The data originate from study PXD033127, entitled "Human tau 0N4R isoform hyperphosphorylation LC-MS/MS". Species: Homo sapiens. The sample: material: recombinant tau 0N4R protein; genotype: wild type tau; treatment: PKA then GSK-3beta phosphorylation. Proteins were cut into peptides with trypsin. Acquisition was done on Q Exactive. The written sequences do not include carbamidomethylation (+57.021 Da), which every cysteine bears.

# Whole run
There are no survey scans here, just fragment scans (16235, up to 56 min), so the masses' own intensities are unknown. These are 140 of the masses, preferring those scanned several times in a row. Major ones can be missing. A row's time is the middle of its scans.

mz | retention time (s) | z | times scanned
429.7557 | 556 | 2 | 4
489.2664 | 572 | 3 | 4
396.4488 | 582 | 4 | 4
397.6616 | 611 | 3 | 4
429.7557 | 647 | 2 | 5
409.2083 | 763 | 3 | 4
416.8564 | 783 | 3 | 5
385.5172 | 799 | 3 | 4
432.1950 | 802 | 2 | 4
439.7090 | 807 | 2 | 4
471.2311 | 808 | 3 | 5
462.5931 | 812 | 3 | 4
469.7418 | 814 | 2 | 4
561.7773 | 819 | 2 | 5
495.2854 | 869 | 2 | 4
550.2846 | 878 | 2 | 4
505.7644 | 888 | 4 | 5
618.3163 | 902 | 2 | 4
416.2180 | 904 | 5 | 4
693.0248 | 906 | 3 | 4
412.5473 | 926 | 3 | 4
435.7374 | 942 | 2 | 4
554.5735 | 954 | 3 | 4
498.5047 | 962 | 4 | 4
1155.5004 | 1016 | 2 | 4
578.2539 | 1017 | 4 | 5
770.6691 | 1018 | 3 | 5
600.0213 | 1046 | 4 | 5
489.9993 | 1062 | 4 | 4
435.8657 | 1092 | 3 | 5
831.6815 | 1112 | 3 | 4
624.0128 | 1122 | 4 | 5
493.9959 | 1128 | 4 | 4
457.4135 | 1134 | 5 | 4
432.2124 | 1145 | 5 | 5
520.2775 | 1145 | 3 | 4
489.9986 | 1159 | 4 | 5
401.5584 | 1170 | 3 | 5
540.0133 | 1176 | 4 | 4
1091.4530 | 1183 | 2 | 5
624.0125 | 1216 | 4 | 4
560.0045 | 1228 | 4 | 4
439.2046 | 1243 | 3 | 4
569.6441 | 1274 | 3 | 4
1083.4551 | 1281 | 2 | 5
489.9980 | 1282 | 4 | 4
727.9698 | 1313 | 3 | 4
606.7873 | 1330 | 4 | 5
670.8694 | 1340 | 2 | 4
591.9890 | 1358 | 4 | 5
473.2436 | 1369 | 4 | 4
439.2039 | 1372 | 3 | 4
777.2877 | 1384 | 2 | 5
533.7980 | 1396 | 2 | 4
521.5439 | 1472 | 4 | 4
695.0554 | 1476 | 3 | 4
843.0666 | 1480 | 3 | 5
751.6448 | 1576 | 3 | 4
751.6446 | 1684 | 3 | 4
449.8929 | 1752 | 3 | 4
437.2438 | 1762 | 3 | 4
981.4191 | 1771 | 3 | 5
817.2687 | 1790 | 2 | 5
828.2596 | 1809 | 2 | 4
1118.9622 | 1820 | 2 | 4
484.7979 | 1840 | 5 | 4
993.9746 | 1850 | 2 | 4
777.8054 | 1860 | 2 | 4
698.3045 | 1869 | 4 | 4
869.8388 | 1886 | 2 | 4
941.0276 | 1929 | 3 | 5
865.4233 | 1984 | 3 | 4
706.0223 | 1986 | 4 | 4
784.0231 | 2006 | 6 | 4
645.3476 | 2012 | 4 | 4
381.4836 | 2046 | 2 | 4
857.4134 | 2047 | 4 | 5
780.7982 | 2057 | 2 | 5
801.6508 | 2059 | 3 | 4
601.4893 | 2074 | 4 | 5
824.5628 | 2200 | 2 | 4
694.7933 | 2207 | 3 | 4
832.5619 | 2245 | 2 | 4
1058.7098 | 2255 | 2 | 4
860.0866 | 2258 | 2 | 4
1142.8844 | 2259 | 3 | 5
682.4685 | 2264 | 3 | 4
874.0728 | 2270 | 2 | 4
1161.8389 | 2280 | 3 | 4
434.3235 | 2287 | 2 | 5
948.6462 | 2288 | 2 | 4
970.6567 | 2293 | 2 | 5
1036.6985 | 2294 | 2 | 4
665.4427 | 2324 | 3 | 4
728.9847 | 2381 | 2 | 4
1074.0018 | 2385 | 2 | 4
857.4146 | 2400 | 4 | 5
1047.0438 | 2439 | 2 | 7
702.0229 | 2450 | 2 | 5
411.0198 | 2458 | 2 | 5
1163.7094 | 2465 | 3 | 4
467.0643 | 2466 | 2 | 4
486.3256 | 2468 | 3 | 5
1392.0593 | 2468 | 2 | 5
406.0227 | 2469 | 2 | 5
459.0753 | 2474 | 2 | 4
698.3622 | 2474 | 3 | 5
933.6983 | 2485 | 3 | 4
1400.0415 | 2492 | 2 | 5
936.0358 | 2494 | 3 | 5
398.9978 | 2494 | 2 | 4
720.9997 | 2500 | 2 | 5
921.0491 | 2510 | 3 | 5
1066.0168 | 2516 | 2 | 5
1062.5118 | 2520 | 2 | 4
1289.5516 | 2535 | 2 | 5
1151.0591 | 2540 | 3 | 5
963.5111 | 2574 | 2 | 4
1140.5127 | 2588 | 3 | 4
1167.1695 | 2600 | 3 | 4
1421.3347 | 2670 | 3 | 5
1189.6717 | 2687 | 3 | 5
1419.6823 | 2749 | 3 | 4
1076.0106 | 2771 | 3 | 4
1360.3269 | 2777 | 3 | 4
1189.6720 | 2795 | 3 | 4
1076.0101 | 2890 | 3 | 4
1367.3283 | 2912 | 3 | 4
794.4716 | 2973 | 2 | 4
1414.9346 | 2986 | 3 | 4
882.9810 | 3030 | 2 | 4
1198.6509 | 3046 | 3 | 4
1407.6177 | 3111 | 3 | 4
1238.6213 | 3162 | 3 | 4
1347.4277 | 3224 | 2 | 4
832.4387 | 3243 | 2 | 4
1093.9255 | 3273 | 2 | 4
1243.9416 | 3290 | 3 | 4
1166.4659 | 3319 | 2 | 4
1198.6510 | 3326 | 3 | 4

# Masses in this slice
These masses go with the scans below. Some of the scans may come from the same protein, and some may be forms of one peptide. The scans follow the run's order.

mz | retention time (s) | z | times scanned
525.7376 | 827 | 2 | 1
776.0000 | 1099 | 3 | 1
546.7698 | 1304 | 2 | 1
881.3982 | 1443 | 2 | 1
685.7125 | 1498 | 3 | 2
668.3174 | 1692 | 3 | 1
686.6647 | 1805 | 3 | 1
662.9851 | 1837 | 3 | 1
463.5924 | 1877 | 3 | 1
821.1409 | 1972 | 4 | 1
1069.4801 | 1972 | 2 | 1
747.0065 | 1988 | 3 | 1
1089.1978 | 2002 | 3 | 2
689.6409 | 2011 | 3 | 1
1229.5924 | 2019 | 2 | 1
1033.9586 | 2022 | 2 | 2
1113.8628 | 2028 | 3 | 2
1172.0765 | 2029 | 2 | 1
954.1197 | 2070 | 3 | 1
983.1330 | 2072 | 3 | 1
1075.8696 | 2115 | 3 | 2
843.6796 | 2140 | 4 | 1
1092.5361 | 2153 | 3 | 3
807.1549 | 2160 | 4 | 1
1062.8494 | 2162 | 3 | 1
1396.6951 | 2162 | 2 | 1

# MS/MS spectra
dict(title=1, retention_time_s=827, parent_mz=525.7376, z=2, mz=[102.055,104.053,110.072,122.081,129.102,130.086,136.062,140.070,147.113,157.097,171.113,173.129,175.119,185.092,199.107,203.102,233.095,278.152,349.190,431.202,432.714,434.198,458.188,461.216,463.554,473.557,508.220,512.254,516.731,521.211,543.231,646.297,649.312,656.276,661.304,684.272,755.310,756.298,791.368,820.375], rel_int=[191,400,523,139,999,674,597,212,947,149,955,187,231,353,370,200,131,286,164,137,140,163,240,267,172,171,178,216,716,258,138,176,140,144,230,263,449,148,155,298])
Hits: {"ETGNHYAMK": 0.99}
From: cAMP-dependent protein kinase catalytic subunit alpha (PRKACA, P17612)
Ion assignments:
- y1+, 147.113
- y2+, 278.152
- y3+, 349.190
- y4+, 512.254
- y5+, 649.312
- y7+, 820.375
- y8++, 461.216
- y1-H2O+, 129.102
- y1-NH3+, 130.086
- b5-H2O+, 521.211
- b6-H2O+, 684.272
- b7-H2O+, 755.310
- b7-NH3+, 756.298
- a1+, 102.055
- a2+, 203.102
- p-H2O++, 516.731
- imm. M, 104.053
- imm. H, 110.072

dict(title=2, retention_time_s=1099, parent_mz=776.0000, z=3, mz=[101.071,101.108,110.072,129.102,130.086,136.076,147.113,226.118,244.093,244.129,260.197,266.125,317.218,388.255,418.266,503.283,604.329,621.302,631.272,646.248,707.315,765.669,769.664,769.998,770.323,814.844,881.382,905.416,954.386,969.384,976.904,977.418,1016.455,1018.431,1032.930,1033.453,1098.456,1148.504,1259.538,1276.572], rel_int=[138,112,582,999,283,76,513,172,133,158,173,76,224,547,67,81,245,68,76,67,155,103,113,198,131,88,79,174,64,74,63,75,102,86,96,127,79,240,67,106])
Hits: {"ERMY[+79.9663]SYDDTDIGLEPGSGLK": 0.15, "EMEEPFEKQQIGS[+79.9663]SAM[+15.9949]PYK at M+1": 0.10, "something unlisted": 0.75}
More than one sequence is compatible with the scan.
Ion assignments, taking the likeliest candidate:
- y1+, 147.113
- y2+, 260.197
- y3+, 317.218
- y1-H2O+, 129.102
- y1-NH3+, 130.086
- p-H2O+++, 769.998
- p-NH3+++, 770.323
- imm. K, 101.108
- imm. Y, 136.076

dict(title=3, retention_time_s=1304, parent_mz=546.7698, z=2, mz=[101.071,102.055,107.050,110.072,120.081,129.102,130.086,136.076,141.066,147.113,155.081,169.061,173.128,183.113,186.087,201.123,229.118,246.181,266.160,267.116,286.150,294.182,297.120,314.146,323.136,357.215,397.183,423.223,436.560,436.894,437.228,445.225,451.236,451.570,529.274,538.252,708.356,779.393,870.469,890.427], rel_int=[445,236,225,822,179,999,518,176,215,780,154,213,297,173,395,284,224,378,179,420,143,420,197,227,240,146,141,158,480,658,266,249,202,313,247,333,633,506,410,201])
Hits: {"QGQQITMMR": 0.35, "something unlisted": 0.65}
From: Cytosolic 5'-nucleotidase 1B (NT5C1B, Q96P26), if the peptide is right
Ion assignments:
- y4+, 538.252
- y6+, 779.393
- b2+, 186.087
- b3+, 314.146
- y7-NH3+, 890.427
- y7-H2O++, 445.225
- b2-NH3+, 169.061
- b3-NH3+, 297.120
- a1+, 101.071
- a3+, 286.150

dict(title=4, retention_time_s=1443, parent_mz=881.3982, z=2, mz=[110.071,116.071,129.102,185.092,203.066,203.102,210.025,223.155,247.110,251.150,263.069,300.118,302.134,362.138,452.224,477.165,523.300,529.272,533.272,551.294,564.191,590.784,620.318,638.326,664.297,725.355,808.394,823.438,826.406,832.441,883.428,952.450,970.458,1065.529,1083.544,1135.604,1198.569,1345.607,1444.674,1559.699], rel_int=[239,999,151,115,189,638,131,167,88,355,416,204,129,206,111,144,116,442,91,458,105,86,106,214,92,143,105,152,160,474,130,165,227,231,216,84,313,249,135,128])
Hits: {"HLSNVSSTGSIDM[+15.9949]VDSP": 0.99}
From: Microtubule-associated protein tau (MAPT, P10636)
Ion assignments:
- y1+, 116.071
- y2+, 203.102
- b2+, 251.150
- b4+, 452.224
- b5+, 551.294
- b6+, 638.326
- b7+, 725.355
- b8+, 826.406
- b9+, 883.428
- b10+, 970.458
- b11+, 1083.544
- b12+, 1198.569
- b13+, 1345.607
- b14+, 1444.674
- b15+, 1559.699
- y2-H2O+, 185.092
- y3-H2O+, 300.118
- b6-H2O+, 620.318
- b8-H2O+, 808.394
- b10-H2O+, 952.450
- b11-H2O+, 1065.529
- b12-H2O++, 590.784
- b13-H2O++, 664.297
- a2+, 223.155
- a5+, 523.300
- internal DS, 203.066
- internal M[+15.9949]V, 247.110
- internal DM[+15.9949], 263.069
- internal VDS, 302.134
- internal DM[+15.9949]V, 362.138
- internal DM[+15.9949]VD, 477.165
- imm. H, 110.071

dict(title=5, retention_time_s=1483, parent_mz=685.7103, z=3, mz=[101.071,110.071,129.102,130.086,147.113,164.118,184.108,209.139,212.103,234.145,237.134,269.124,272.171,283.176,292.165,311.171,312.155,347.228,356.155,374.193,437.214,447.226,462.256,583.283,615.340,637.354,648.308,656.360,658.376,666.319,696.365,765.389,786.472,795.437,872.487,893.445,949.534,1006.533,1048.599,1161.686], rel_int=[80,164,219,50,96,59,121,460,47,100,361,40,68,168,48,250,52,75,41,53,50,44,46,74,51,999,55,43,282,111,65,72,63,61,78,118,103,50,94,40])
Hits: not identified

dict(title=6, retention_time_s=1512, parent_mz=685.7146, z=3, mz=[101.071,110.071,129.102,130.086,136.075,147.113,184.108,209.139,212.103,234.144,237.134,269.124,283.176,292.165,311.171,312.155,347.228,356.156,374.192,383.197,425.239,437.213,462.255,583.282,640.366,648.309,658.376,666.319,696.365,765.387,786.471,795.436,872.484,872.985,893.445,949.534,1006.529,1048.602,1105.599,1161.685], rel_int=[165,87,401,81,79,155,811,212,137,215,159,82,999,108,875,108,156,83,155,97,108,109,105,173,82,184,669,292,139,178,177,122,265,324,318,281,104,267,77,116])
Hits: {"TVEIKAIGHVIEEGGVKM[+15.9949]K at M+1": 0.60, "something unlisted": 0.40}
From: Neuronal-specific septin-3 (SEPTIN3, Q9UH03), if the peptide is right
Ion assignments:
- y1+, 147.113
- y8+, 893.445
- y9+, 1006.529
- y10+, 1105.599
- b9+, 949.534
- b10+, 1048.602
- b11+, 1161.685
- y1-H2O+, 129.102
- y1-NH3+, 130.086
- y7-NH3++, 374.192
- b3-H2O+, 312.155
- b4-H2O+, 425.239
- b17-NH3++, 872.484
- imm. H, 110.071
- b17-NH3++ isotope, 872.985

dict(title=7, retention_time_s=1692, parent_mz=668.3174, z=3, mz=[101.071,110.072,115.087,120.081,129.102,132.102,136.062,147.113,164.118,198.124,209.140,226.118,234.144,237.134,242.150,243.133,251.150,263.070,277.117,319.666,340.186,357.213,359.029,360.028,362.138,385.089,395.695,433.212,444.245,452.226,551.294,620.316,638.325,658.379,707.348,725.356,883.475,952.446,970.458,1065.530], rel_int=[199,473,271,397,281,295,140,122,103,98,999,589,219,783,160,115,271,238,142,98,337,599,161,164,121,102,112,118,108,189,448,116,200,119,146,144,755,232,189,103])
Relative to scan 4, the neutral mass is about 241.15 Da heavier. The peaks in common include that scan's b2+, b4+, b5+, b6+, b7+ and b10+. Shifted by that mass: that scan's y1+ to 357.213 (y3+ here), y2+ to 444.245 (y4+ here).
Hits: {"HLSNVSSTGSIDM[+15.9949]VDSPQL": 0.99}
From: Microtubule-associated protein tau (MAPT, P10636)
Ion assignments:
- y1+, 132.102
- y3+, 357.213
- y4+, 444.245
- b2+, 251.150
- b4+, 452.226
- b5+, 551.294
- b6+, 638.325
- b6++, 319.666
- b7+, 725.356
- b10+, 970.458
- y2-H2O+, 242.150
- y2-NH3+, 243.133
- y3-NH3+, 340.186
- b6-H2O+, 620.316
- b7-H2O+, 707.348
- b9-H2O++, 433.212
- b10-H2O+, 952.446
- b11-H2O+, 1065.530
- internal DM[+15.9949]V, 362.138
- imm. Q, 101.071
- imm. H, 110.072

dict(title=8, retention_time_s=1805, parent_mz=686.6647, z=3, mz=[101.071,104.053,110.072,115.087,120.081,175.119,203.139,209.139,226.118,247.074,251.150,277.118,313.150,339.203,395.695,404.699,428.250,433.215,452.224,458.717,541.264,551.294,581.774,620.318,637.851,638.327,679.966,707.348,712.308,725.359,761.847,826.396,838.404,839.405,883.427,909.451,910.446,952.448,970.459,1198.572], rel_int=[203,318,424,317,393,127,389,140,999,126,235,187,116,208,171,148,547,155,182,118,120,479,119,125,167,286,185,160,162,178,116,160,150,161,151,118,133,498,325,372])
Against scan 7, the neutral mass is about 55.04 Da heavier. The peaks in common include that scan's b2+, b4+, b5+, b6+, b7+ and b10+.
Hits: {"HLSNVSSTGSIDMVDSPQLA": 0.99}
From: Microtubule-associated protein tau (MAPT, P10636)
Ion assignments:
- y2+, 203.139
- y4+, 428.250
- b2+, 251.150
- b4+, 452.224
- b5+, 551.294
- b6+, 638.327
- b7+, 725.359
- b9+, 883.427
- b10+, 970.459
- b12+, 1198.572
- b6-H2O+, 620.318
- b7-H2O+, 707.348
- b8-H2O++, 404.699
- b9-H2O++, 433.215
- b10-H2O+, 952.448
- internal PQ, 226.118
- internal DM, 247.074
- internal SPQ, 313.150
- internal PQL, 339.203
- imm. Q, 101.071
- imm. M, 104.053
- imm. H, 110.072

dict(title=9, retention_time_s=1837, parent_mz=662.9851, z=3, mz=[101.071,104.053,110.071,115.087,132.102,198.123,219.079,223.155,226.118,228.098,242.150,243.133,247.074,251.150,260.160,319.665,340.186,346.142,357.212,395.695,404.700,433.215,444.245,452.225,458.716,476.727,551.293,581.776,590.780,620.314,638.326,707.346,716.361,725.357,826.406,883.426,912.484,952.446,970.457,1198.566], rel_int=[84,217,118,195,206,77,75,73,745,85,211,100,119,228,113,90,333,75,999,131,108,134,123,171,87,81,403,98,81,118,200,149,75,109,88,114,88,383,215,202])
Relative to scan 7, the neutral mass is about 16.00 Da lighter. Shared peaks include that scan's b5+, b6+, b6++, b7+, b10+, y1+, y3+ and y4+.
Hits: {"HLSNVSSTGSIDMVDSPQL": 0.99}
From: Microtubule-associated protein tau (MAPT, P10636)
Ion assignments:
- y1+, 132.102
- y2+, 260.160
- y3+, 357.212
- y4+, 444.245
- b2+, 251.150
- b4+, 452.225
- b5+, 551.293
- b6+, 638.326
- b6++, 319.665
- b7+, 725.357
- b8+, 826.406
- b9+, 883.426
- b10+, 970.457
- b12+, 1198.566
- y2-H2O+, 242.150
- y2-NH3+, 243.133
- y3-NH3+, 340.186
- b6-H2O+, 620.314
- b7-H2O+, 707.346
- b8-H2O++, 404.700
- b9-H2O++, 433.215
- b10-H2O+, 952.446
- b10-H2O++, 476.727
- b12-H2O++, 590.780
- a2+, 223.155
- internal PQ-CO, 198.123
- internal DM-CO, 219.079
- internal PQ, 226.118
- internal DM, 247.074
- internal DMV, 346.142
- imm. Q, 101.071
- imm. M, 104.053
- imm. H, 110.071

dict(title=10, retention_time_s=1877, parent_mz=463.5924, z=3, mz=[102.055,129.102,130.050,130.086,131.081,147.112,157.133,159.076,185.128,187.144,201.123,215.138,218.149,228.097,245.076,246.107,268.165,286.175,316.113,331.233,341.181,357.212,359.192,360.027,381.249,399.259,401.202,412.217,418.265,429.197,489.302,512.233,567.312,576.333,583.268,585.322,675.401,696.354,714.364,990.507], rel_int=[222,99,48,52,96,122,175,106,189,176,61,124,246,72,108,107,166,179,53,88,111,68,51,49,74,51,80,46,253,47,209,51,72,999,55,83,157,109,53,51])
Hits: {"LATLADEVSASLAK": 0.99}
From: Microtubule-associated protein tau (MAPT, P10636)
Ion assignments:
- y1+, 147.112
- y2+, 218.149
- y3+, 331.233
- y4+, 418.265
- y5+, 489.302
- y6+, 576.333
- y7+, 675.401
- y10+, 990.507
- b2+, 185.128
- b3+, 286.175
- b4+, 399.259
- b6+, 585.322
- b7+, 714.364
- y1-H2O+, 129.102
- y1-NH3+, 130.086
- y2-NH3+, 201.123
- b3-H2O+, 268.165
- b4-H2O+, 381.249
- b6-H2O+, 567.312
- b7-H2O+, 696.354
- a2+, 157.133
- internal SA-CO, 131.081
- internal SA, 159.076
- internal TL-CO, 187.144
- internal TL, 215.138
- internal SAS-H2O, 228.097
- internal DE, 245.076
- internal SAS, 246.107
- internal ADE, 316.113
- internal ATLA, 357.212
- internal SASL, 359.192
- internal TLAD, 401.202
- internal LADE, 429.197
- imm. E, 102.055

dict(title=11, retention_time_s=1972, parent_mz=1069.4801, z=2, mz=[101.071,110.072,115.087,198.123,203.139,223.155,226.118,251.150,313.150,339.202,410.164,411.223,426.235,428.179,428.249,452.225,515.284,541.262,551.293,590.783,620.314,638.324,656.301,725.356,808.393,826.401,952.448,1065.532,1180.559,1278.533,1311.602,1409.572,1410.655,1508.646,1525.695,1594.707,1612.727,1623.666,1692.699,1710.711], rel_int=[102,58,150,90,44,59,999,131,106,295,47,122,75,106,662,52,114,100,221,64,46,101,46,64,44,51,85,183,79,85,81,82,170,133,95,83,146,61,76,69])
Against scan 8, the neutral mass is about 79.97 Da heavier. The peaks in common include scan 8's b2+, b4+, b5+, b6+, b7+, y2+ and y4+. Shifted by that mass: scan 8's b12+ to 1278.533.
Hits: {"HLSNVSSTGS[+79.9663]IDMVDSPQLA": 0.85, "HLSNVSST[+79.9663]GSIDMVDSPQLA": 0.10}
These differ only in where the modification sits.
From: Microtubule-associated protein tau (MAPT, P10636)
Ion assignments, taking the likeliest candidate:
- y2+, 203.139
- y4+, 428.249
- y5+, 515.284
- b2+, 251.150
- b4+, 452.225
- b5+, 551.293
- b6+, 638.324
- b7+, 725.356
- b8+, 826.401
- b12+, 1278.533
- b13+, 1409.572
- b14+, 1508.646
- b15+, 1623.666
- b16+, 1710.711
- y4-NH3+, 411.223
- b6-H2O+, 620.314
- b8-H2O+, 808.393
- b10-H3PO4+, 952.448
- b11-H3PO4+, 1065.532
- b12-H3PO4+, 1180.559
- b12-H3PO4++, 590.783
- b13-H3PO4+, 1311.602
- b13-H3PO4++, 656.301
- b14-H3PO4+, 1410.655
- b15-H3PO4+, 1525.695
- b16-H3PO4+, 1612.727
- b16-H2O+, 1692.699
- a2+, 223.155
- internal PQ-CO, 198.123
- internal PQ, 226.118
- internal SPQ, 313.150
- internal PQL, 339.202
- internal SPQL, 426.235
- internal DSPQ, 428.179
- imm. Q, 101.071
- imm. H, 110.072

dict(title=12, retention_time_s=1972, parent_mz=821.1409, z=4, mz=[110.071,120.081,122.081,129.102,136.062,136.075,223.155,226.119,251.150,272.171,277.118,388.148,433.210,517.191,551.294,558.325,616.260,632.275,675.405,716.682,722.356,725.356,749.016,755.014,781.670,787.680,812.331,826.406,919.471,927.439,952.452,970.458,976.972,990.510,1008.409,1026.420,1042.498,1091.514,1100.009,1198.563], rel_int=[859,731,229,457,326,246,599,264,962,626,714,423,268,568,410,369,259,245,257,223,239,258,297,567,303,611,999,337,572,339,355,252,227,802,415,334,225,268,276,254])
Hits: {"HLSNVSSTGSIDMVDSPQLATLADEVSASLAK + a calcium ion in place of two protons (+37.947 Da) (site open)": 0.40, "something unlisted": 0.60}
From: Microtubule-associated protein tau (MAPT, P10636), if the peptide is right
Ion assignments:
- y7+, 675.405
- y9+, 919.471
- y10+, 990.510
- y18++, 927.439
- y19++, 976.972
- y20++, 1042.498
- y21++, 1100.009
- b2+, 251.150
- b5+, 551.294
- b7+, 725.356
- b8+, 826.406
- b10+, 970.458
- b12+, 1198.563
- y1-H2O+, 129.102
- y6-H2O+, 558.325
- b9-H2O++, 433.210
- b10-H2O+, 952.452
- a2+, 223.155
- internal PQ, 226.119
- imm. H, 110.071

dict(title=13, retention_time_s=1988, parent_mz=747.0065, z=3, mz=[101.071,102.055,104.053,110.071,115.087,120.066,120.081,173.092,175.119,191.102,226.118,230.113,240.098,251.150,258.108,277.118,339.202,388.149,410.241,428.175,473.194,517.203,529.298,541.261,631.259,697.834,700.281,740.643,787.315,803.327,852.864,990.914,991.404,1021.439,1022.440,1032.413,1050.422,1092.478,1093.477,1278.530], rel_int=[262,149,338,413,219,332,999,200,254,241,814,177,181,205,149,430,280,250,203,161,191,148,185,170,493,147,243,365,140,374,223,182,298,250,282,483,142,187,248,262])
Compared with scan 11, this peptide measures about 101.05 Da heavier. The peaks in common include scan 11's b2+ and b12+. Moved by the same mass: scan 11's y4+ to 529.298 (y5+ here).
Hits: {"HLS[+79.9663]NVSSTGSIDMVDSPQLAT": 0.85, "something unlisted": 0.15}
From: Microtubule-associated protein tau (MAPT, P10636)
Ion assignments:
- y1+, 120.066
- y2+, 191.102
- y5+, 529.298
- b2+, 251.150
- b5+, 631.259
- b10+, 1050.422
- b12+, 1278.530
- y1-H2O+, 102.055
- y2-H2O+, 173.092
- b6-H2O+, 700.281
- b7-H2O+, 787.315
- b9-H2O++, 473.194
- b10-H2O+, 1032.413
- b10-NH3++, 517.203
- b15-H2O++, 803.327
- internal PQ, 226.118
- internal PQL, 339.202
- internal PQLA, 410.241
- internal DSPQ, 428.175
- imm. Q, 101.071
- imm. M, 104.053
- imm. H, 110.071

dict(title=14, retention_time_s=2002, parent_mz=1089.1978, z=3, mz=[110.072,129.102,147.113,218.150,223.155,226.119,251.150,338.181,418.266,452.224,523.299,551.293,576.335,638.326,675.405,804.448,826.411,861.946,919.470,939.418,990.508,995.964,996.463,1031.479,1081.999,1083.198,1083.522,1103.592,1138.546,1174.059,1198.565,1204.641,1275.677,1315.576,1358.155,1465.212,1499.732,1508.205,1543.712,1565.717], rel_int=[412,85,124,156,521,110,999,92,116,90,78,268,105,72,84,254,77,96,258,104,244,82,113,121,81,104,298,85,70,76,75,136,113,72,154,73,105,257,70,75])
Hits: unidentified

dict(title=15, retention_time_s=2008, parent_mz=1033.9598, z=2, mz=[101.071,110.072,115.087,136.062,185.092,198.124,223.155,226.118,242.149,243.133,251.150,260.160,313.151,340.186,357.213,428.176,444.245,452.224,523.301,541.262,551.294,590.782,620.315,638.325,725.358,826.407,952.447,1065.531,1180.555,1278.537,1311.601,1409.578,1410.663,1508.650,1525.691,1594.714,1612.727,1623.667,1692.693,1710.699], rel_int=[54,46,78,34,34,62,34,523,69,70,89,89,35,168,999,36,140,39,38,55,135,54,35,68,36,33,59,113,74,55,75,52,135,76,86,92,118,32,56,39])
Relative to scan 11, this peptide measures about 71.04 Da lighter. Recurring here: that scan's b6+, b7+, b8+, b12+, b13+, b14+, b15+ and b16+. Moved by the same mass: scan 11's y4+ to 357.213 (y3+ here), y5+ to 444.245 (y4+ here).
Hits: {"HLSNVSSTGS[+79.9663]IDMVDSPQL": 0.90, "HLSNVSST[+79.9663]GSIDMVDSPQL": 0.10}
These differ only in where the modification sits.
From: Microtubule-associated protein tau (MAPT, P10636)
Ion assignments, taking the likeliest candidate:
- y2+, 260.160
- y3+, 357.213
- y4+, 444.245
- b2+, 251.150
- b4+, 452.224
- b5+, 551.294
- b6+, 638.325
- b7+, 725.358
- b8+, 826.407
- b12+, 1278.537
- b13+, 1409.578
- b14+, 1508.650
- b15+, 1623.667
- b16+, 1710.699
- y2-H2O+, 242.149
- y2-NH3+, 243.133
- y3-NH3+, 340.186
- y5-H2O+, 541.262
- b6-H2O+, 620.315
- b10-H3PO4+, 952.447
- b11-H3PO4+, 1065.531
- b12-H3PO4+, 1180.555
- b12-H3PO4++, 590.782
- b13-H3PO4+, 1311.601
- b14-H3PO4+, 1410.663
- b15-H3PO4+, 1525.691
- b16-H3PO4+, 1612.727
- b16-H2O+, 1692.693
- a2+, 223.155
- a5+, 523.301
- internal SP, 185.092
- internal PQ-CO, 198.124
- internal PQ, 226.118
- internal SPQ, 313.151
- internal DSPQ, 428.176
- imm. Q, 101.071
- imm. H, 110.072

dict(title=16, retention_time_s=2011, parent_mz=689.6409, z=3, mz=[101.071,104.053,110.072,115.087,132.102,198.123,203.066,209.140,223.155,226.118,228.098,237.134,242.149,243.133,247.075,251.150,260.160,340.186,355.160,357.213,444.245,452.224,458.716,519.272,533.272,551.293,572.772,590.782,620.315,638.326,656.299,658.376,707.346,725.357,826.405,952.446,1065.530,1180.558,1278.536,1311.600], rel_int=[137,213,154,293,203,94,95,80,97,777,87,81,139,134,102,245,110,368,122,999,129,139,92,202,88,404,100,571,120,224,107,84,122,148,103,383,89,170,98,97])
The same neutral mass as scan 15, in a different charge state and at about the same time. Recurring here: that scan's b5+, b6+, b7+, b8+, b12+, y2+, y3+ and y4+.
Hits: {"HLSNVSSTGS[+79.9663]IDMVDSPQL": 0.95, "HLSNVSST[+79.9663]GSIDMVDSPQL": 0.05}
These differ only in where the modification sits.
From: Microtubule-associated protein tau (MAPT, P10636)
Ion assignments, taking the likeliest candidate:
- y1+, 132.102
- y2+, 260.160
- y3+, 357.213
- y4+, 444.245
- b2+, 251.150
- b4+, 452.224
- b5+, 551.293
- b6+, 638.326
- b7+, 725.357
- b8+, 826.405
- b12+, 1278.536
- y2-H2O+, 242.149
- y2-NH3+, 243.133
- y3-NH3+, 340.186
- b6-H2O+, 620.315
- b7-H2O+, 707.346
- b10-H3PO4+, 952.446
- b11-H3PO4+, 1065.530
- b11-H3PO4++, 533.272
- b12-H3PO4+, 1180.558
- b12-H3PO4++, 590.782
- b13-H3PO4+, 1311.600
- b13-H3PO4++, 656.299
- a2+, 223.155
- internal PQ-CO, 198.123
- internal DS, 203.066
- internal PQ, 226.118
- internal DM, 247.075
- imm. Q, 101.071
- imm. M, 104.053
- imm. H, 110.072

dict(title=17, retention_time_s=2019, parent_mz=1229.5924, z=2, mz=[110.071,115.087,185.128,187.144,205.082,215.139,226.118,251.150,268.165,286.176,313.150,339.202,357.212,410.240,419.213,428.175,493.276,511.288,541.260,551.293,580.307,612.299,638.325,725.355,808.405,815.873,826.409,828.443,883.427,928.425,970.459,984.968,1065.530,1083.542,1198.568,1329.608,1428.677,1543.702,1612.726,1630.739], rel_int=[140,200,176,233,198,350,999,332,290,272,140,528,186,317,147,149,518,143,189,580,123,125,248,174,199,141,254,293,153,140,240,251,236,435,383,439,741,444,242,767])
Against scan 8, this peptide measures about 400.20 Da heavier. The peaks in common include scan 8's b2+, b5+, b6+, b7+, b9+, b10+ and b12+. Shifted by that mass: that scan's y4+ to 828.443 (y8+ here).
Hits: {"HLSNVSSTGSIDMVDSPQLATLAD": 0.99}
From: Microtubule-associated protein tau (MAPT, P10636)
Ion assignments:
- y2+, 205.082
- y4+, 419.213
- y8+, 828.443
- b2+, 251.150
- b5+, 551.293
- b6+, 638.325
- b7+, 725.355
- b8+, 826.409
- b9+, 883.427
- b10+, 970.459
- b11+, 1083.542
- b12+, 1198.568
- b13+, 1329.608
- b14+, 1428.677
- b15+, 1543.702
- b16+, 1630.739
- b16++, 815.873
- b18++, 928.425
- b19++, 984.968
- b11-H2O+, 1065.530
- b16-H2O+, 1612.726
- internal LA, 185.128
- internal TL-CO, 187.144
- internal TL, 215.139
- internal PQ, 226.118
- internal LAT-H2O, 268.165
- internal LAT, 286.176
- internal SPQ, 313.150
- internal PQL, 339.202
- internal ATLA, 357.212
- internal PQLA, 410.240
- internal DSPQ, 428.175
- internal PQLAT, 511.288
- imm. H, 110.071

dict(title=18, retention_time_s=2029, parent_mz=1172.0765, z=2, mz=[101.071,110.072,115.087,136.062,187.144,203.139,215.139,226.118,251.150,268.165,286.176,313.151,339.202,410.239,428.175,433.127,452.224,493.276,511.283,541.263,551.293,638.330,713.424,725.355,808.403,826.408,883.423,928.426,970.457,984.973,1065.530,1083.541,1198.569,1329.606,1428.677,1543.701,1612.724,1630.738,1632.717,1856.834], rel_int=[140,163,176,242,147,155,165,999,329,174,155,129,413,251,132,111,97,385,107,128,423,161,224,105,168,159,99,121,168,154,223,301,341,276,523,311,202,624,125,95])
Against scan 17, this peptide measures about 115.03 Da lighter. Recurring here: scan 17's b11+, b12+, b13+, b14+, b15+, b16+, b18++ and b19++. Moved by the same mass: that scan's y8+ to 713.424 (y7+ here).
Hits: {"HLSNVSSTGSIDMVDSPQLATLA": 0.99}
From: Microtubule-associated protein tau (MAPT, P10636)
Ion assignments:
- y2+, 203.139
- y7+, 713.424
- b2+, 251.150
- b4+, 452.224
- b5+, 551.293
- b6+, 638.330
- b7+, 725.355
- b8+, 826.408
- b9+, 883.423
- b10+, 970.457
- b11+, 1083.541
- b12+, 1198.569
- b13+, 1329.606
- b14+, 1428.677
- b15+, 1543.701
- b16+, 1630.738
- b18++, 928.426
- b19++, 984.973
- y3-H2O+, 286.176
- b8-H2O+, 808.403
- b11-H2O+, 1065.530
- b16-H2O+, 1612.724
- internal TL-CO, 187.144
- internal TL, 215.139
- internal PQ, 226.118
- internal SPQ, 313.151
- internal PQL, 339.202
- internal PQLA, 410.239
- internal DSPQ, 428.175
- internal PQLAT, 511.283
- imm. Q, 101.071
- imm. H, 110.072

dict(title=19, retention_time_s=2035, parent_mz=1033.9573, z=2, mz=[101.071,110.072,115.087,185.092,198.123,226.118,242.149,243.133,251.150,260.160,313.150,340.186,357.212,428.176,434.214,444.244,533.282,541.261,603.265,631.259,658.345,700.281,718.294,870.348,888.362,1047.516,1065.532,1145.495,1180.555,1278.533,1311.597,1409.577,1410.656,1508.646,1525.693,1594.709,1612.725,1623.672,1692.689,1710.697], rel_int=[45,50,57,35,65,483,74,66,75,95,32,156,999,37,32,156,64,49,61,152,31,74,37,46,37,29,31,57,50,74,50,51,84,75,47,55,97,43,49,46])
The same neutral mass as scan 16, at another charge and at about the same time. A modification may sit on another residue here, which would move the fragments between the two sites. The peaks in common include that scan's b2+, b12+, y2+, y3+ and y4+.
Hits: {"HLS[+79.9663]NVSSTGSIDMVDSPQL": 0.99}
From: Microtubule-associated protein tau (MAPT, P10636)
Ion assignments:
- y2+, 260.160
- y3+, 357.212
- y4+, 444.244
- y6+, 658.345
- b2+, 251.150
- b5+, 631.259
- b6+, 718.294
- b12+, 1278.533
- b13+, 1409.577
- b14+, 1508.646
- b15+, 1623.672
- b16+, 1710.697
- y2-H2O+, 242.149
- y2-NH3+, 243.133
- y3-NH3+, 340.186
- y5-H2O+, 541.261
- b4-H3PO4+, 434.214
- b5-H3PO4+, 533.282
- b6-H2O+, 700.281
- b8-H2O+, 888.362
- b11-H3PO4+, 1065.532
- b11-H2O+, 1145.495
- b12-H3PO4+, 1180.555
- b13-H3PO4+, 1311.597
- b14-H3PO4+, 1410.656
- b15-H3PO4+, 1525.693
- b16-H3PO4+, 1612.725
- b16-H2O+, 1692.689
- a5+, 603.265
- internal SP, 185.092
- internal PQ-CO, 198.123
- internal PQ, 226.118
- internal SPQ, 313.150
- internal DSPQ, 428.176
- imm. Q, 101.071
- imm. H, 110.072

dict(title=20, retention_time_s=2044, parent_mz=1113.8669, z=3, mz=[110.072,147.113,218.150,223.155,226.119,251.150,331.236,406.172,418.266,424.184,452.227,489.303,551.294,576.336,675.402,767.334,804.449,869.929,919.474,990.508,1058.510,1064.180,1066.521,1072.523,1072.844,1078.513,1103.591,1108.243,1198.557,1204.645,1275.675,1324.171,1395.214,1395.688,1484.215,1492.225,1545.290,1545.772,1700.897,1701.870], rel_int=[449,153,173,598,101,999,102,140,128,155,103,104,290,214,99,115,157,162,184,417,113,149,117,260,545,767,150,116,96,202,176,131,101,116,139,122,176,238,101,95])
Against scan 11, this peptide measures about 1201.63 Da heavier. The peaks in common include scan 11's b2+, b4+ and b5+.
Hits: {"HLSNVSSTGSIDM[+15.9949]VDS[+79.9663]PQLATLADEVSASLAK": 0.65, "HLSNVS[+79.9663]STGSIDM[+15.9949]VDSPQLATLADEVSASLAK": 0.05, "HLSNVSS[+79.9663]TGSIDM[+15.9949]VDSPQLATLADEVSASLAK": 0.05, "HLSNVSST[+79.9663]GSIDM[+15.9949]VDSPQLATLADEVSASLAK": 0.05, "something unlisted": 0.20}
These differ only in where the modification sits.
From: Microtubule-associated protein tau (MAPT, P10636), if the peptide is right
Ion assignments, taking the likeliest candidate:
- y1+, 147.113
- y2+, 218.150
- y3+, 331.236
- y4+, 418.266
- y5+, 489.303
- y6+, 576.336
- y7+, 675.402
- y8+, 804.449
- y9+, 919.474
- y10+, 990.508
- y11+, 1103.591
- y12+, 1204.645
- y13+, 1275.675
- b2+, 251.150
- b4+, 452.227
- b5+, 551.294
- b12+, 1198.557
- y28-H3PO4++, 1395.688
- b11-NH3+, 1066.521
- a2+, 223.155
- internal PQ, 226.119
- imm. H, 110.072

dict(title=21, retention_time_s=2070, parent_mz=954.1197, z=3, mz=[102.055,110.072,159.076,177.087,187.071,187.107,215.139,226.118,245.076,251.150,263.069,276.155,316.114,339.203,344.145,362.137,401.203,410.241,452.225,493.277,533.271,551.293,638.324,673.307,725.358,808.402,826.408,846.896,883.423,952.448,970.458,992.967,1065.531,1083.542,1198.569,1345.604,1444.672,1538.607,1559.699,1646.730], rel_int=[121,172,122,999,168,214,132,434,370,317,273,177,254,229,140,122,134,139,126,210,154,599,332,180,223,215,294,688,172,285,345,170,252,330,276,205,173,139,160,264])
Compared with scan 7, the neutral mass is about 857.41 Da heavier. Recurring here: scan 7's b2+, b4+, b5+, b6+, b7+ and b10+.
Hits: {"HLSNVSSTGSIDM[+15.9949]VDSPQLATLADEVSA": 0.99}
From: Microtubule-associated protein tau (MAPT, P10636)
Ion assignments:
- y2+, 177.087
- y3+, 276.155
- b2+, 251.150
- b4+, 452.225
- b5+, 551.293
- b6+, 638.324
- b7+, 725.358
- b8+, 826.408
- b9+, 883.423
- b10+, 970.458
- b11+, 1083.542
- b12+, 1198.569
- b13+, 1345.604
- b13++, 673.307
- b14+, 1444.672
- b15+, 1559.699
- b16+, 1646.730
- b19++, 992.967
- y2-H2O+, 159.076
- b8-H2O+, 808.402
- b10-H2O+, 952.448
- b11-H2O+, 1065.531
- b11-H2O++, 533.271
- internal AD, 187.071
- internal VS, 187.107
- internal TL, 215.139
- internal PQ, 226.118
- internal DE, 245.076
- internal DM[+15.9949], 263.069
- internal ADE, 316.114
- internal PQL, 339.203
- internal DEV, 344.145
- internal DM[+15.9949]V, 362.137
- internal TLAD, 401.203
- internal PQLA, 410.241
- imm. E, 102.055
- imm. H, 110.072

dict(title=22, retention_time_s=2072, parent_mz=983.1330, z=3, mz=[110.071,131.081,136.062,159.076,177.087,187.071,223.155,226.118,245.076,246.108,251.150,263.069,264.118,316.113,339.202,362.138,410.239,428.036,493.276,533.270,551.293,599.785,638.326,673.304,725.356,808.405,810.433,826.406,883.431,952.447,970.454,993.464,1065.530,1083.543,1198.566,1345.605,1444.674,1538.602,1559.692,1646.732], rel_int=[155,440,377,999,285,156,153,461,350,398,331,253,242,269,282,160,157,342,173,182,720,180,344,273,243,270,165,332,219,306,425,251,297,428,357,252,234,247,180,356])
Relative to scan 21, this peptide measures about 87.04 Da heavier. Shared peaks include scan 21's b10+, b11+, b12+, b13+, b13++, b14+, b15+ and b16+.
Hits: {"HLSNVSSTGSIDM[+15.9949]VDSPQLATLADEVSAS": 0.99}
From: Microtubule-associated protein tau (MAPT, P10636)
Ion assignments:
- y2+, 177.087
- y3+, 264.118
- b2+, 251.150
- b5+, 551.293
- b6+, 638.326
- b7+, 725.356
- b8+, 826.406
- b9+, 883.431
- b10+, 970.454
- b11+, 1083.543
- b12+, 1198.566
- b12++, 599.785
- b13+, 1345.605
- b13++, 673.304
- b14+, 1444.674
- b15+, 1559.692
- b16+, 1646.732
- y2-H2O+, 159.076
- y3-H2O+, 246.108
- b10-H2O+, 952.447
- b11-H2O+, 1065.530
- b11-H2O++, 533.270
- a2+, 223.155
- internal AD, 187.071
- internal PQ, 226.118
- internal DE, 245.076
- internal DM[+15.9949], 263.069
- internal ADE, 316.113
- internal PQL, 339.202
- internal DM[+15.9949]V, 362.138
- internal PQLA, 410.239
- imm. H, 110.071

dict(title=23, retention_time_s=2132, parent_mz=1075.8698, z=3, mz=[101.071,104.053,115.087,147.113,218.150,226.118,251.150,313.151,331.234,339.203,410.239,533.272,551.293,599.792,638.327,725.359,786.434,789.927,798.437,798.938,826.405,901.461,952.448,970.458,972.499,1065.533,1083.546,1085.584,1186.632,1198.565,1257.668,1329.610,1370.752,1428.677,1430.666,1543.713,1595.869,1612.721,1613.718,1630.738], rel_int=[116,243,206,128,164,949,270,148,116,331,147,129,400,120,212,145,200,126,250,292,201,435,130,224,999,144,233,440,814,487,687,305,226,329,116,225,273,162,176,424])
Hits: {"HLSNVSSTGSIDMVDSPQLATLADEVS[-18.0106]ASLAK": 0.30, "HLSNVSSTGSIDMVDSPQLATLADEVSAS[-18.0106]LAK": 0.30, "HLSNVSSTGSIDMVDSPQLATLADE[-18.0106]VSASLAK": 0.25, "something unlisted": 0.15}
These differ only in where the modification sits.
From: Microtubule-associated protein tau (MAPT, P10636)
Ion assignments, taking the likeliest candidate:
- y1+, 147.113
- y2+, 218.150
- y3+, 331.234
- y8+, 786.434
- y9+, 901.461
- y10+, 972.499
- y11+, 1085.584
- y12+, 1186.632
- y13+, 1257.668
- y14+, 1370.752
- y16+, 1595.869
- y16++, 798.437
- b2+, 251.150
- b5+, 551.293
- b6+, 638.327
- b7+, 725.359
- b8+, 826.405
- b10+, 970.458
- b11+, 1083.546
- b12+, 1198.565
- b12++, 599.792
- b13+, 1329.610
- b14+, 1428.677
- b15+, 1543.713
- b16+, 1630.738
- y16-NH3++, 789.927
- b10-H2O+, 952.448
- b11-H2O+, 1065.533
- b11-H2O++, 533.272
- b16-H2O+, 1612.721
- b16-NH3+, 1613.718
- internal PQ, 226.118
- internal SPQ, 313.151
- internal PQL, 339.203
- internal PQLA, 410.239
- imm. Q, 101.071
- imm. M, 104.053
- y16++ isotope, 798.938

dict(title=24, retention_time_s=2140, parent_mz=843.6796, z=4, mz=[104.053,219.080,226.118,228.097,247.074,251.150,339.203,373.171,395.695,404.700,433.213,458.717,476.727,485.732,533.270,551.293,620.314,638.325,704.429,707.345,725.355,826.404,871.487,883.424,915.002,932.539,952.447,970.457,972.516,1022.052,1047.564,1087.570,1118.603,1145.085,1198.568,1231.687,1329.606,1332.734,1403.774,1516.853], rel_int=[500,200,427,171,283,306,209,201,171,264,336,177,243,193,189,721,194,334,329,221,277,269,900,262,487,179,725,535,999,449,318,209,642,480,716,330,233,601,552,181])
Relative to scan 17, the neutral mass is about 913.52 Da heavier. The peaks in common include that scan's b5+, b6+, b7+, b8+, b9+, b10+, b12+ and b13+.
Hits: {"HLSNVSSTGSIDMVDSPQLATLADEVSASLAKQ": 0.90}
From: Microtubule-associated protein tau (MAPT, P10636)
Ion assignments:
- b2+, 251.150
- b5+, 551.293
- b6+, 638.325
- b7+, 725.355
- b8+, 826.404
- b9+, 883.424
- b10+, 970.457
- b10++, 485.732
- b12+, 1198.568
- b13+, 1329.606
- b6-H2O+, 620.314
- b7-H2O+, 707.345
- b8-H2O++, 404.700
- b9-H2O++, 433.213
- b10-H2O+, 952.447
- b10-H2O++, 476.727
- b11-H2O++, 533.270
- internal DM-CO, 219.080
- internal PQ, 226.118
- internal DM, 247.074
- internal PQL, 339.203
- internal GSID, 373.171
- imm. M, 104.053

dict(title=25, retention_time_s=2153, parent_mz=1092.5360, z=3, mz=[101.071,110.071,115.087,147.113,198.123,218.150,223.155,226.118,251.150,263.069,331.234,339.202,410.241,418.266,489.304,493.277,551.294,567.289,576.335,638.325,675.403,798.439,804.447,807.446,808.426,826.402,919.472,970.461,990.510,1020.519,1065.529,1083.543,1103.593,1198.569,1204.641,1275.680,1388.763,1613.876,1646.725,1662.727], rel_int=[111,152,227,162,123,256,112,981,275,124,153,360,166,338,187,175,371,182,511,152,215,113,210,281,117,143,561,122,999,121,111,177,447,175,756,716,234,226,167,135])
Relative to scan 24, the neutral mass is about 96.10 Da lighter. Shared peaks include scan 24's b2+, b5+, b6+, b8+, b10+ and b12+.
Hits: {"HLSNVSSTGSIDM[+31.9898]VDSPQLATLADEVSASLAK": 0.85, "something unlisted": 0.15}
From: Microtubule-associated protein tau (MAPT, P10636)
Ion assignments:
- y1+, 147.113
- y2+, 218.150
- y3+, 331.234
- y4+, 418.266
- y5+, 489.304
- y6+, 576.335
- y7+, 675.403
- y8+, 804.447
- y9+, 919.472
- y10+, 990.510
- y11+, 1103.593
- y12+, 1204.641
- y13+, 1275.680
- y14+, 1388.763
- y16+, 1613.876
- y16++, 807.446
- b2+, 251.150
- b5+, 551.294
- b6+, 638.325
- b8+, 826.402
- b10+, 970.461
- b11+, 1083.543
- b12+, 1198.569
- b16+, 1662.727
- y16-H2O++, 798.439
- b11-H2O+, 1065.529
- a2+, 223.155
- internal PQ-CO, 198.123
- internal PQ, 226.118
- internal PQL, 339.202
- internal PQLA, 410.241
- imm. Q, 101.071
- imm. H, 110.071

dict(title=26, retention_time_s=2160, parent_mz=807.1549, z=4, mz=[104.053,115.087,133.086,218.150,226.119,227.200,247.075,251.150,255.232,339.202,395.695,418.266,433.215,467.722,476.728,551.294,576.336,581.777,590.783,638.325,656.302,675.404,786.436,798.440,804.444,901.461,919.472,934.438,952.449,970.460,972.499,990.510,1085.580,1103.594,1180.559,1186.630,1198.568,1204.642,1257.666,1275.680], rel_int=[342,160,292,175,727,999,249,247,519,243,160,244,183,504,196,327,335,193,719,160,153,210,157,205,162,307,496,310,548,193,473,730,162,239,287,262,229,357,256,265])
Hits: no confident match

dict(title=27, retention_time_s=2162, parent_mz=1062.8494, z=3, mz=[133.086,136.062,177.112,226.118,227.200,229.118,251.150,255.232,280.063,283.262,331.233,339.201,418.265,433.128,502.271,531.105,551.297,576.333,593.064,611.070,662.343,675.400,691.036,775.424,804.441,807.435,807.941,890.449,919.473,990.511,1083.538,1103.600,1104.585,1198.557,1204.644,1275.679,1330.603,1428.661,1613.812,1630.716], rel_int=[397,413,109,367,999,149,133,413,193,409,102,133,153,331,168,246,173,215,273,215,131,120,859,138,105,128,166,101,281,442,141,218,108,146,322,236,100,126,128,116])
Hits: {"LSNVSSTGSIDMVDS[+79.9663]PQLATLADEVSASLAK": 0.25, "LSNVS[+79.9663]STGSIDMVDSPQLATLADEVSASLAK": 0.20, "LSNVSS[+79.9663]TGSIDMVDSPQLATLADEVSASLAK": 0.15, "LS[+79.9663]NVSSTGSIDMVDSPQLATLADEVSASLAK": 0.10, "something unlisted": 0.30}
These differ only in where the modification sits.
From: Microtubule-associated protein tau (MAPT, P10636), if the peptide is right
Ion assignments, taking the likeliest candidate:
- y3+, 331.233
- y4+, 418.265
- y6+, 576.333
- y7+, 675.400
- y8+, 804.441
- y9+, 919.473
- y10+, 990.511
- y11+, 1103.600
- y12+, 1204.644
- y13+, 1275.679
- y16++, 807.435
- internal PQL, 339.201
- y16++ isotope, 807.941

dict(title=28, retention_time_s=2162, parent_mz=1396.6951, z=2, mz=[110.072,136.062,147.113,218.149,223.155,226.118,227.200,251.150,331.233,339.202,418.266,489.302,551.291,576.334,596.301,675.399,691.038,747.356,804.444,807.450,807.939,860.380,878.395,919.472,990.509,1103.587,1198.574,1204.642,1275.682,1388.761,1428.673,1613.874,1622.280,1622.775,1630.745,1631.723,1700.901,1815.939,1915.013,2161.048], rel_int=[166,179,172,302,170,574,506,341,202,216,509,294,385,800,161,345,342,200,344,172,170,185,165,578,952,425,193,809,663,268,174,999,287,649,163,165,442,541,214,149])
Against scan 10, the neutral mass is about 1403.62 Da heavier. Shared peaks include scan 10's y1+, y2+, y3+, y4+, y5+, y6+, y7+ and y10+.
Hits: {"VSSTGSIDMVDSPQLATLADEVSASLAK": 0.99}
From: Microtubule-associated protein tau (MAPT, P10636)
Ion assignments:
- y1+, 147.113
- y2+, 218.149
- y3+, 331.233
- y4+, 418.266
- y5+, 489.302
- y6+, 576.334
- y7+, 675.399
- y8+, 804.444
- y9+, 919.472
- y10+, 990.509
- y11+, 1103.587
- y12+, 1204.642
- y13+, 1275.682
- y14+, 1388.761
- y16+, 1613.874
- y16++, 807.450
- y17+, 1700.901
- y18+, 1815.939
- y19+, 1915.013
- y21+, 2161.048
- b8+, 747.356
- b9+, 878.395
- b9-H2O+, 860.380
- internal PQ, 226.118
- internal PQL, 339.202

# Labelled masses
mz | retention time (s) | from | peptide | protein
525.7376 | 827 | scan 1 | ETGNHYAMK | PRKACA
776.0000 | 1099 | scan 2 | ERMY[+79.9663]SYDDTDIGLEPGSGLK (only a guess) | -
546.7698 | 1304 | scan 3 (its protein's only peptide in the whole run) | QGQQITMMR (only a guess) | NT5C1B, if the peptide is right (rests on one peptide)
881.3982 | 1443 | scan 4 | HLSNVSSTGSIDM[+15.9949]VDSP | MAPT
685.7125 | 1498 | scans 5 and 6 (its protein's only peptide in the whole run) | TVEIKAIGHVIEEGGVKM[+15.9949]K at M+1 (uncertain) | SEPTIN3, if the peptide is right (rests on one peptide)
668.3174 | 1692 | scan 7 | HLSNVSSTGSIDM[+15.9949]VDSPQL | MAPT
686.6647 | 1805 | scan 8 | HLSNVSSTGSIDMVDSPQLA | MAPT
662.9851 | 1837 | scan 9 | HLSNVSSTGSIDMVDSPQL | MAPT
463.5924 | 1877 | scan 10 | LATLADEVSASLAK | MAPT
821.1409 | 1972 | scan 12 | HLSNVSSTGSIDMVDSPQLATLADEVSASLAK, carrying a calcium ion in place of two protons (+37.947 Da) at an undetermined site (only a guess) | MAPT, if the peptide is right
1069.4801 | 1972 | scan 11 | HLSNVSSTGS[+79.9663]IDMVDSPQLA (site uncertain) | MAPT
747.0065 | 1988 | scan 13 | HLS[+79.9663]NVSSTGSIDMVDSPQLAT | MAPT
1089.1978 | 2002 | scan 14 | no label | -
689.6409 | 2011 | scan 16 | HLSNVSSTGS[+79.9663]IDMVDSPQL (site uncertain) | MAPT
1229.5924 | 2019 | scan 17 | HLSNVSSTGSIDMVDSPQLATLAD | MAPT
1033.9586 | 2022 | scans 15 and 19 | HLS[+79.9663]NVSSTGSIDMVDSPQL | MAPT
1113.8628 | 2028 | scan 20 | HLSNVSSTGSIDM[+15.9949]VDS[+79.9663]PQLATLADEVSASLAK (uncertain) | MAPT, if the peptide is right
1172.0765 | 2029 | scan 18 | HLSNVSSTGSIDMVDSPQLATLA | MAPT
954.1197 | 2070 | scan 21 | HLSNVSSTGSIDM[+15.9949]VDSPQLATLADEVSA | MAPT
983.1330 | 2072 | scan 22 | HLSNVSSTGSIDM[+15.9949]VDSPQLATLADEVSAS | MAPT
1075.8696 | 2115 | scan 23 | HLSNVSSTGSIDMVDSPQLATLADEVS[-18.0106]ASLAK (site uncertain) | MAPT
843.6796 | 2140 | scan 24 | HLSNVSSTGSIDMVDSPQLATLADEVSASLAKQ | MAPT
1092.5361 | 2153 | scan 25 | HLSNVSSTGSIDM[+31.9898]VDSPQLATLADEVSASLAK | MAPT
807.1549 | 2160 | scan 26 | no label | -
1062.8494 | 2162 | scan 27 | LSNVSSTGSIDMVDS[+79.9663]PQLATLADEVSASLAK (only a guess) | MAPT, if the peptide is right
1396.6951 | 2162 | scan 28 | VSSTGSIDMVDSPQLATLADEVSASLAK | MAPT

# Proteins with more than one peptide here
- Scans 4, 7, 8, 9, 10, 11, 13, 15, 16, 17, 18, 19, 21, 22, 23, 24, 25 and 28: 12 peptides of Microtubule-associated protein tau (MAPT, P10636). These scans cover residues 724-756 of its 758 residues. Scans 12, 20 and 27 may belong here too.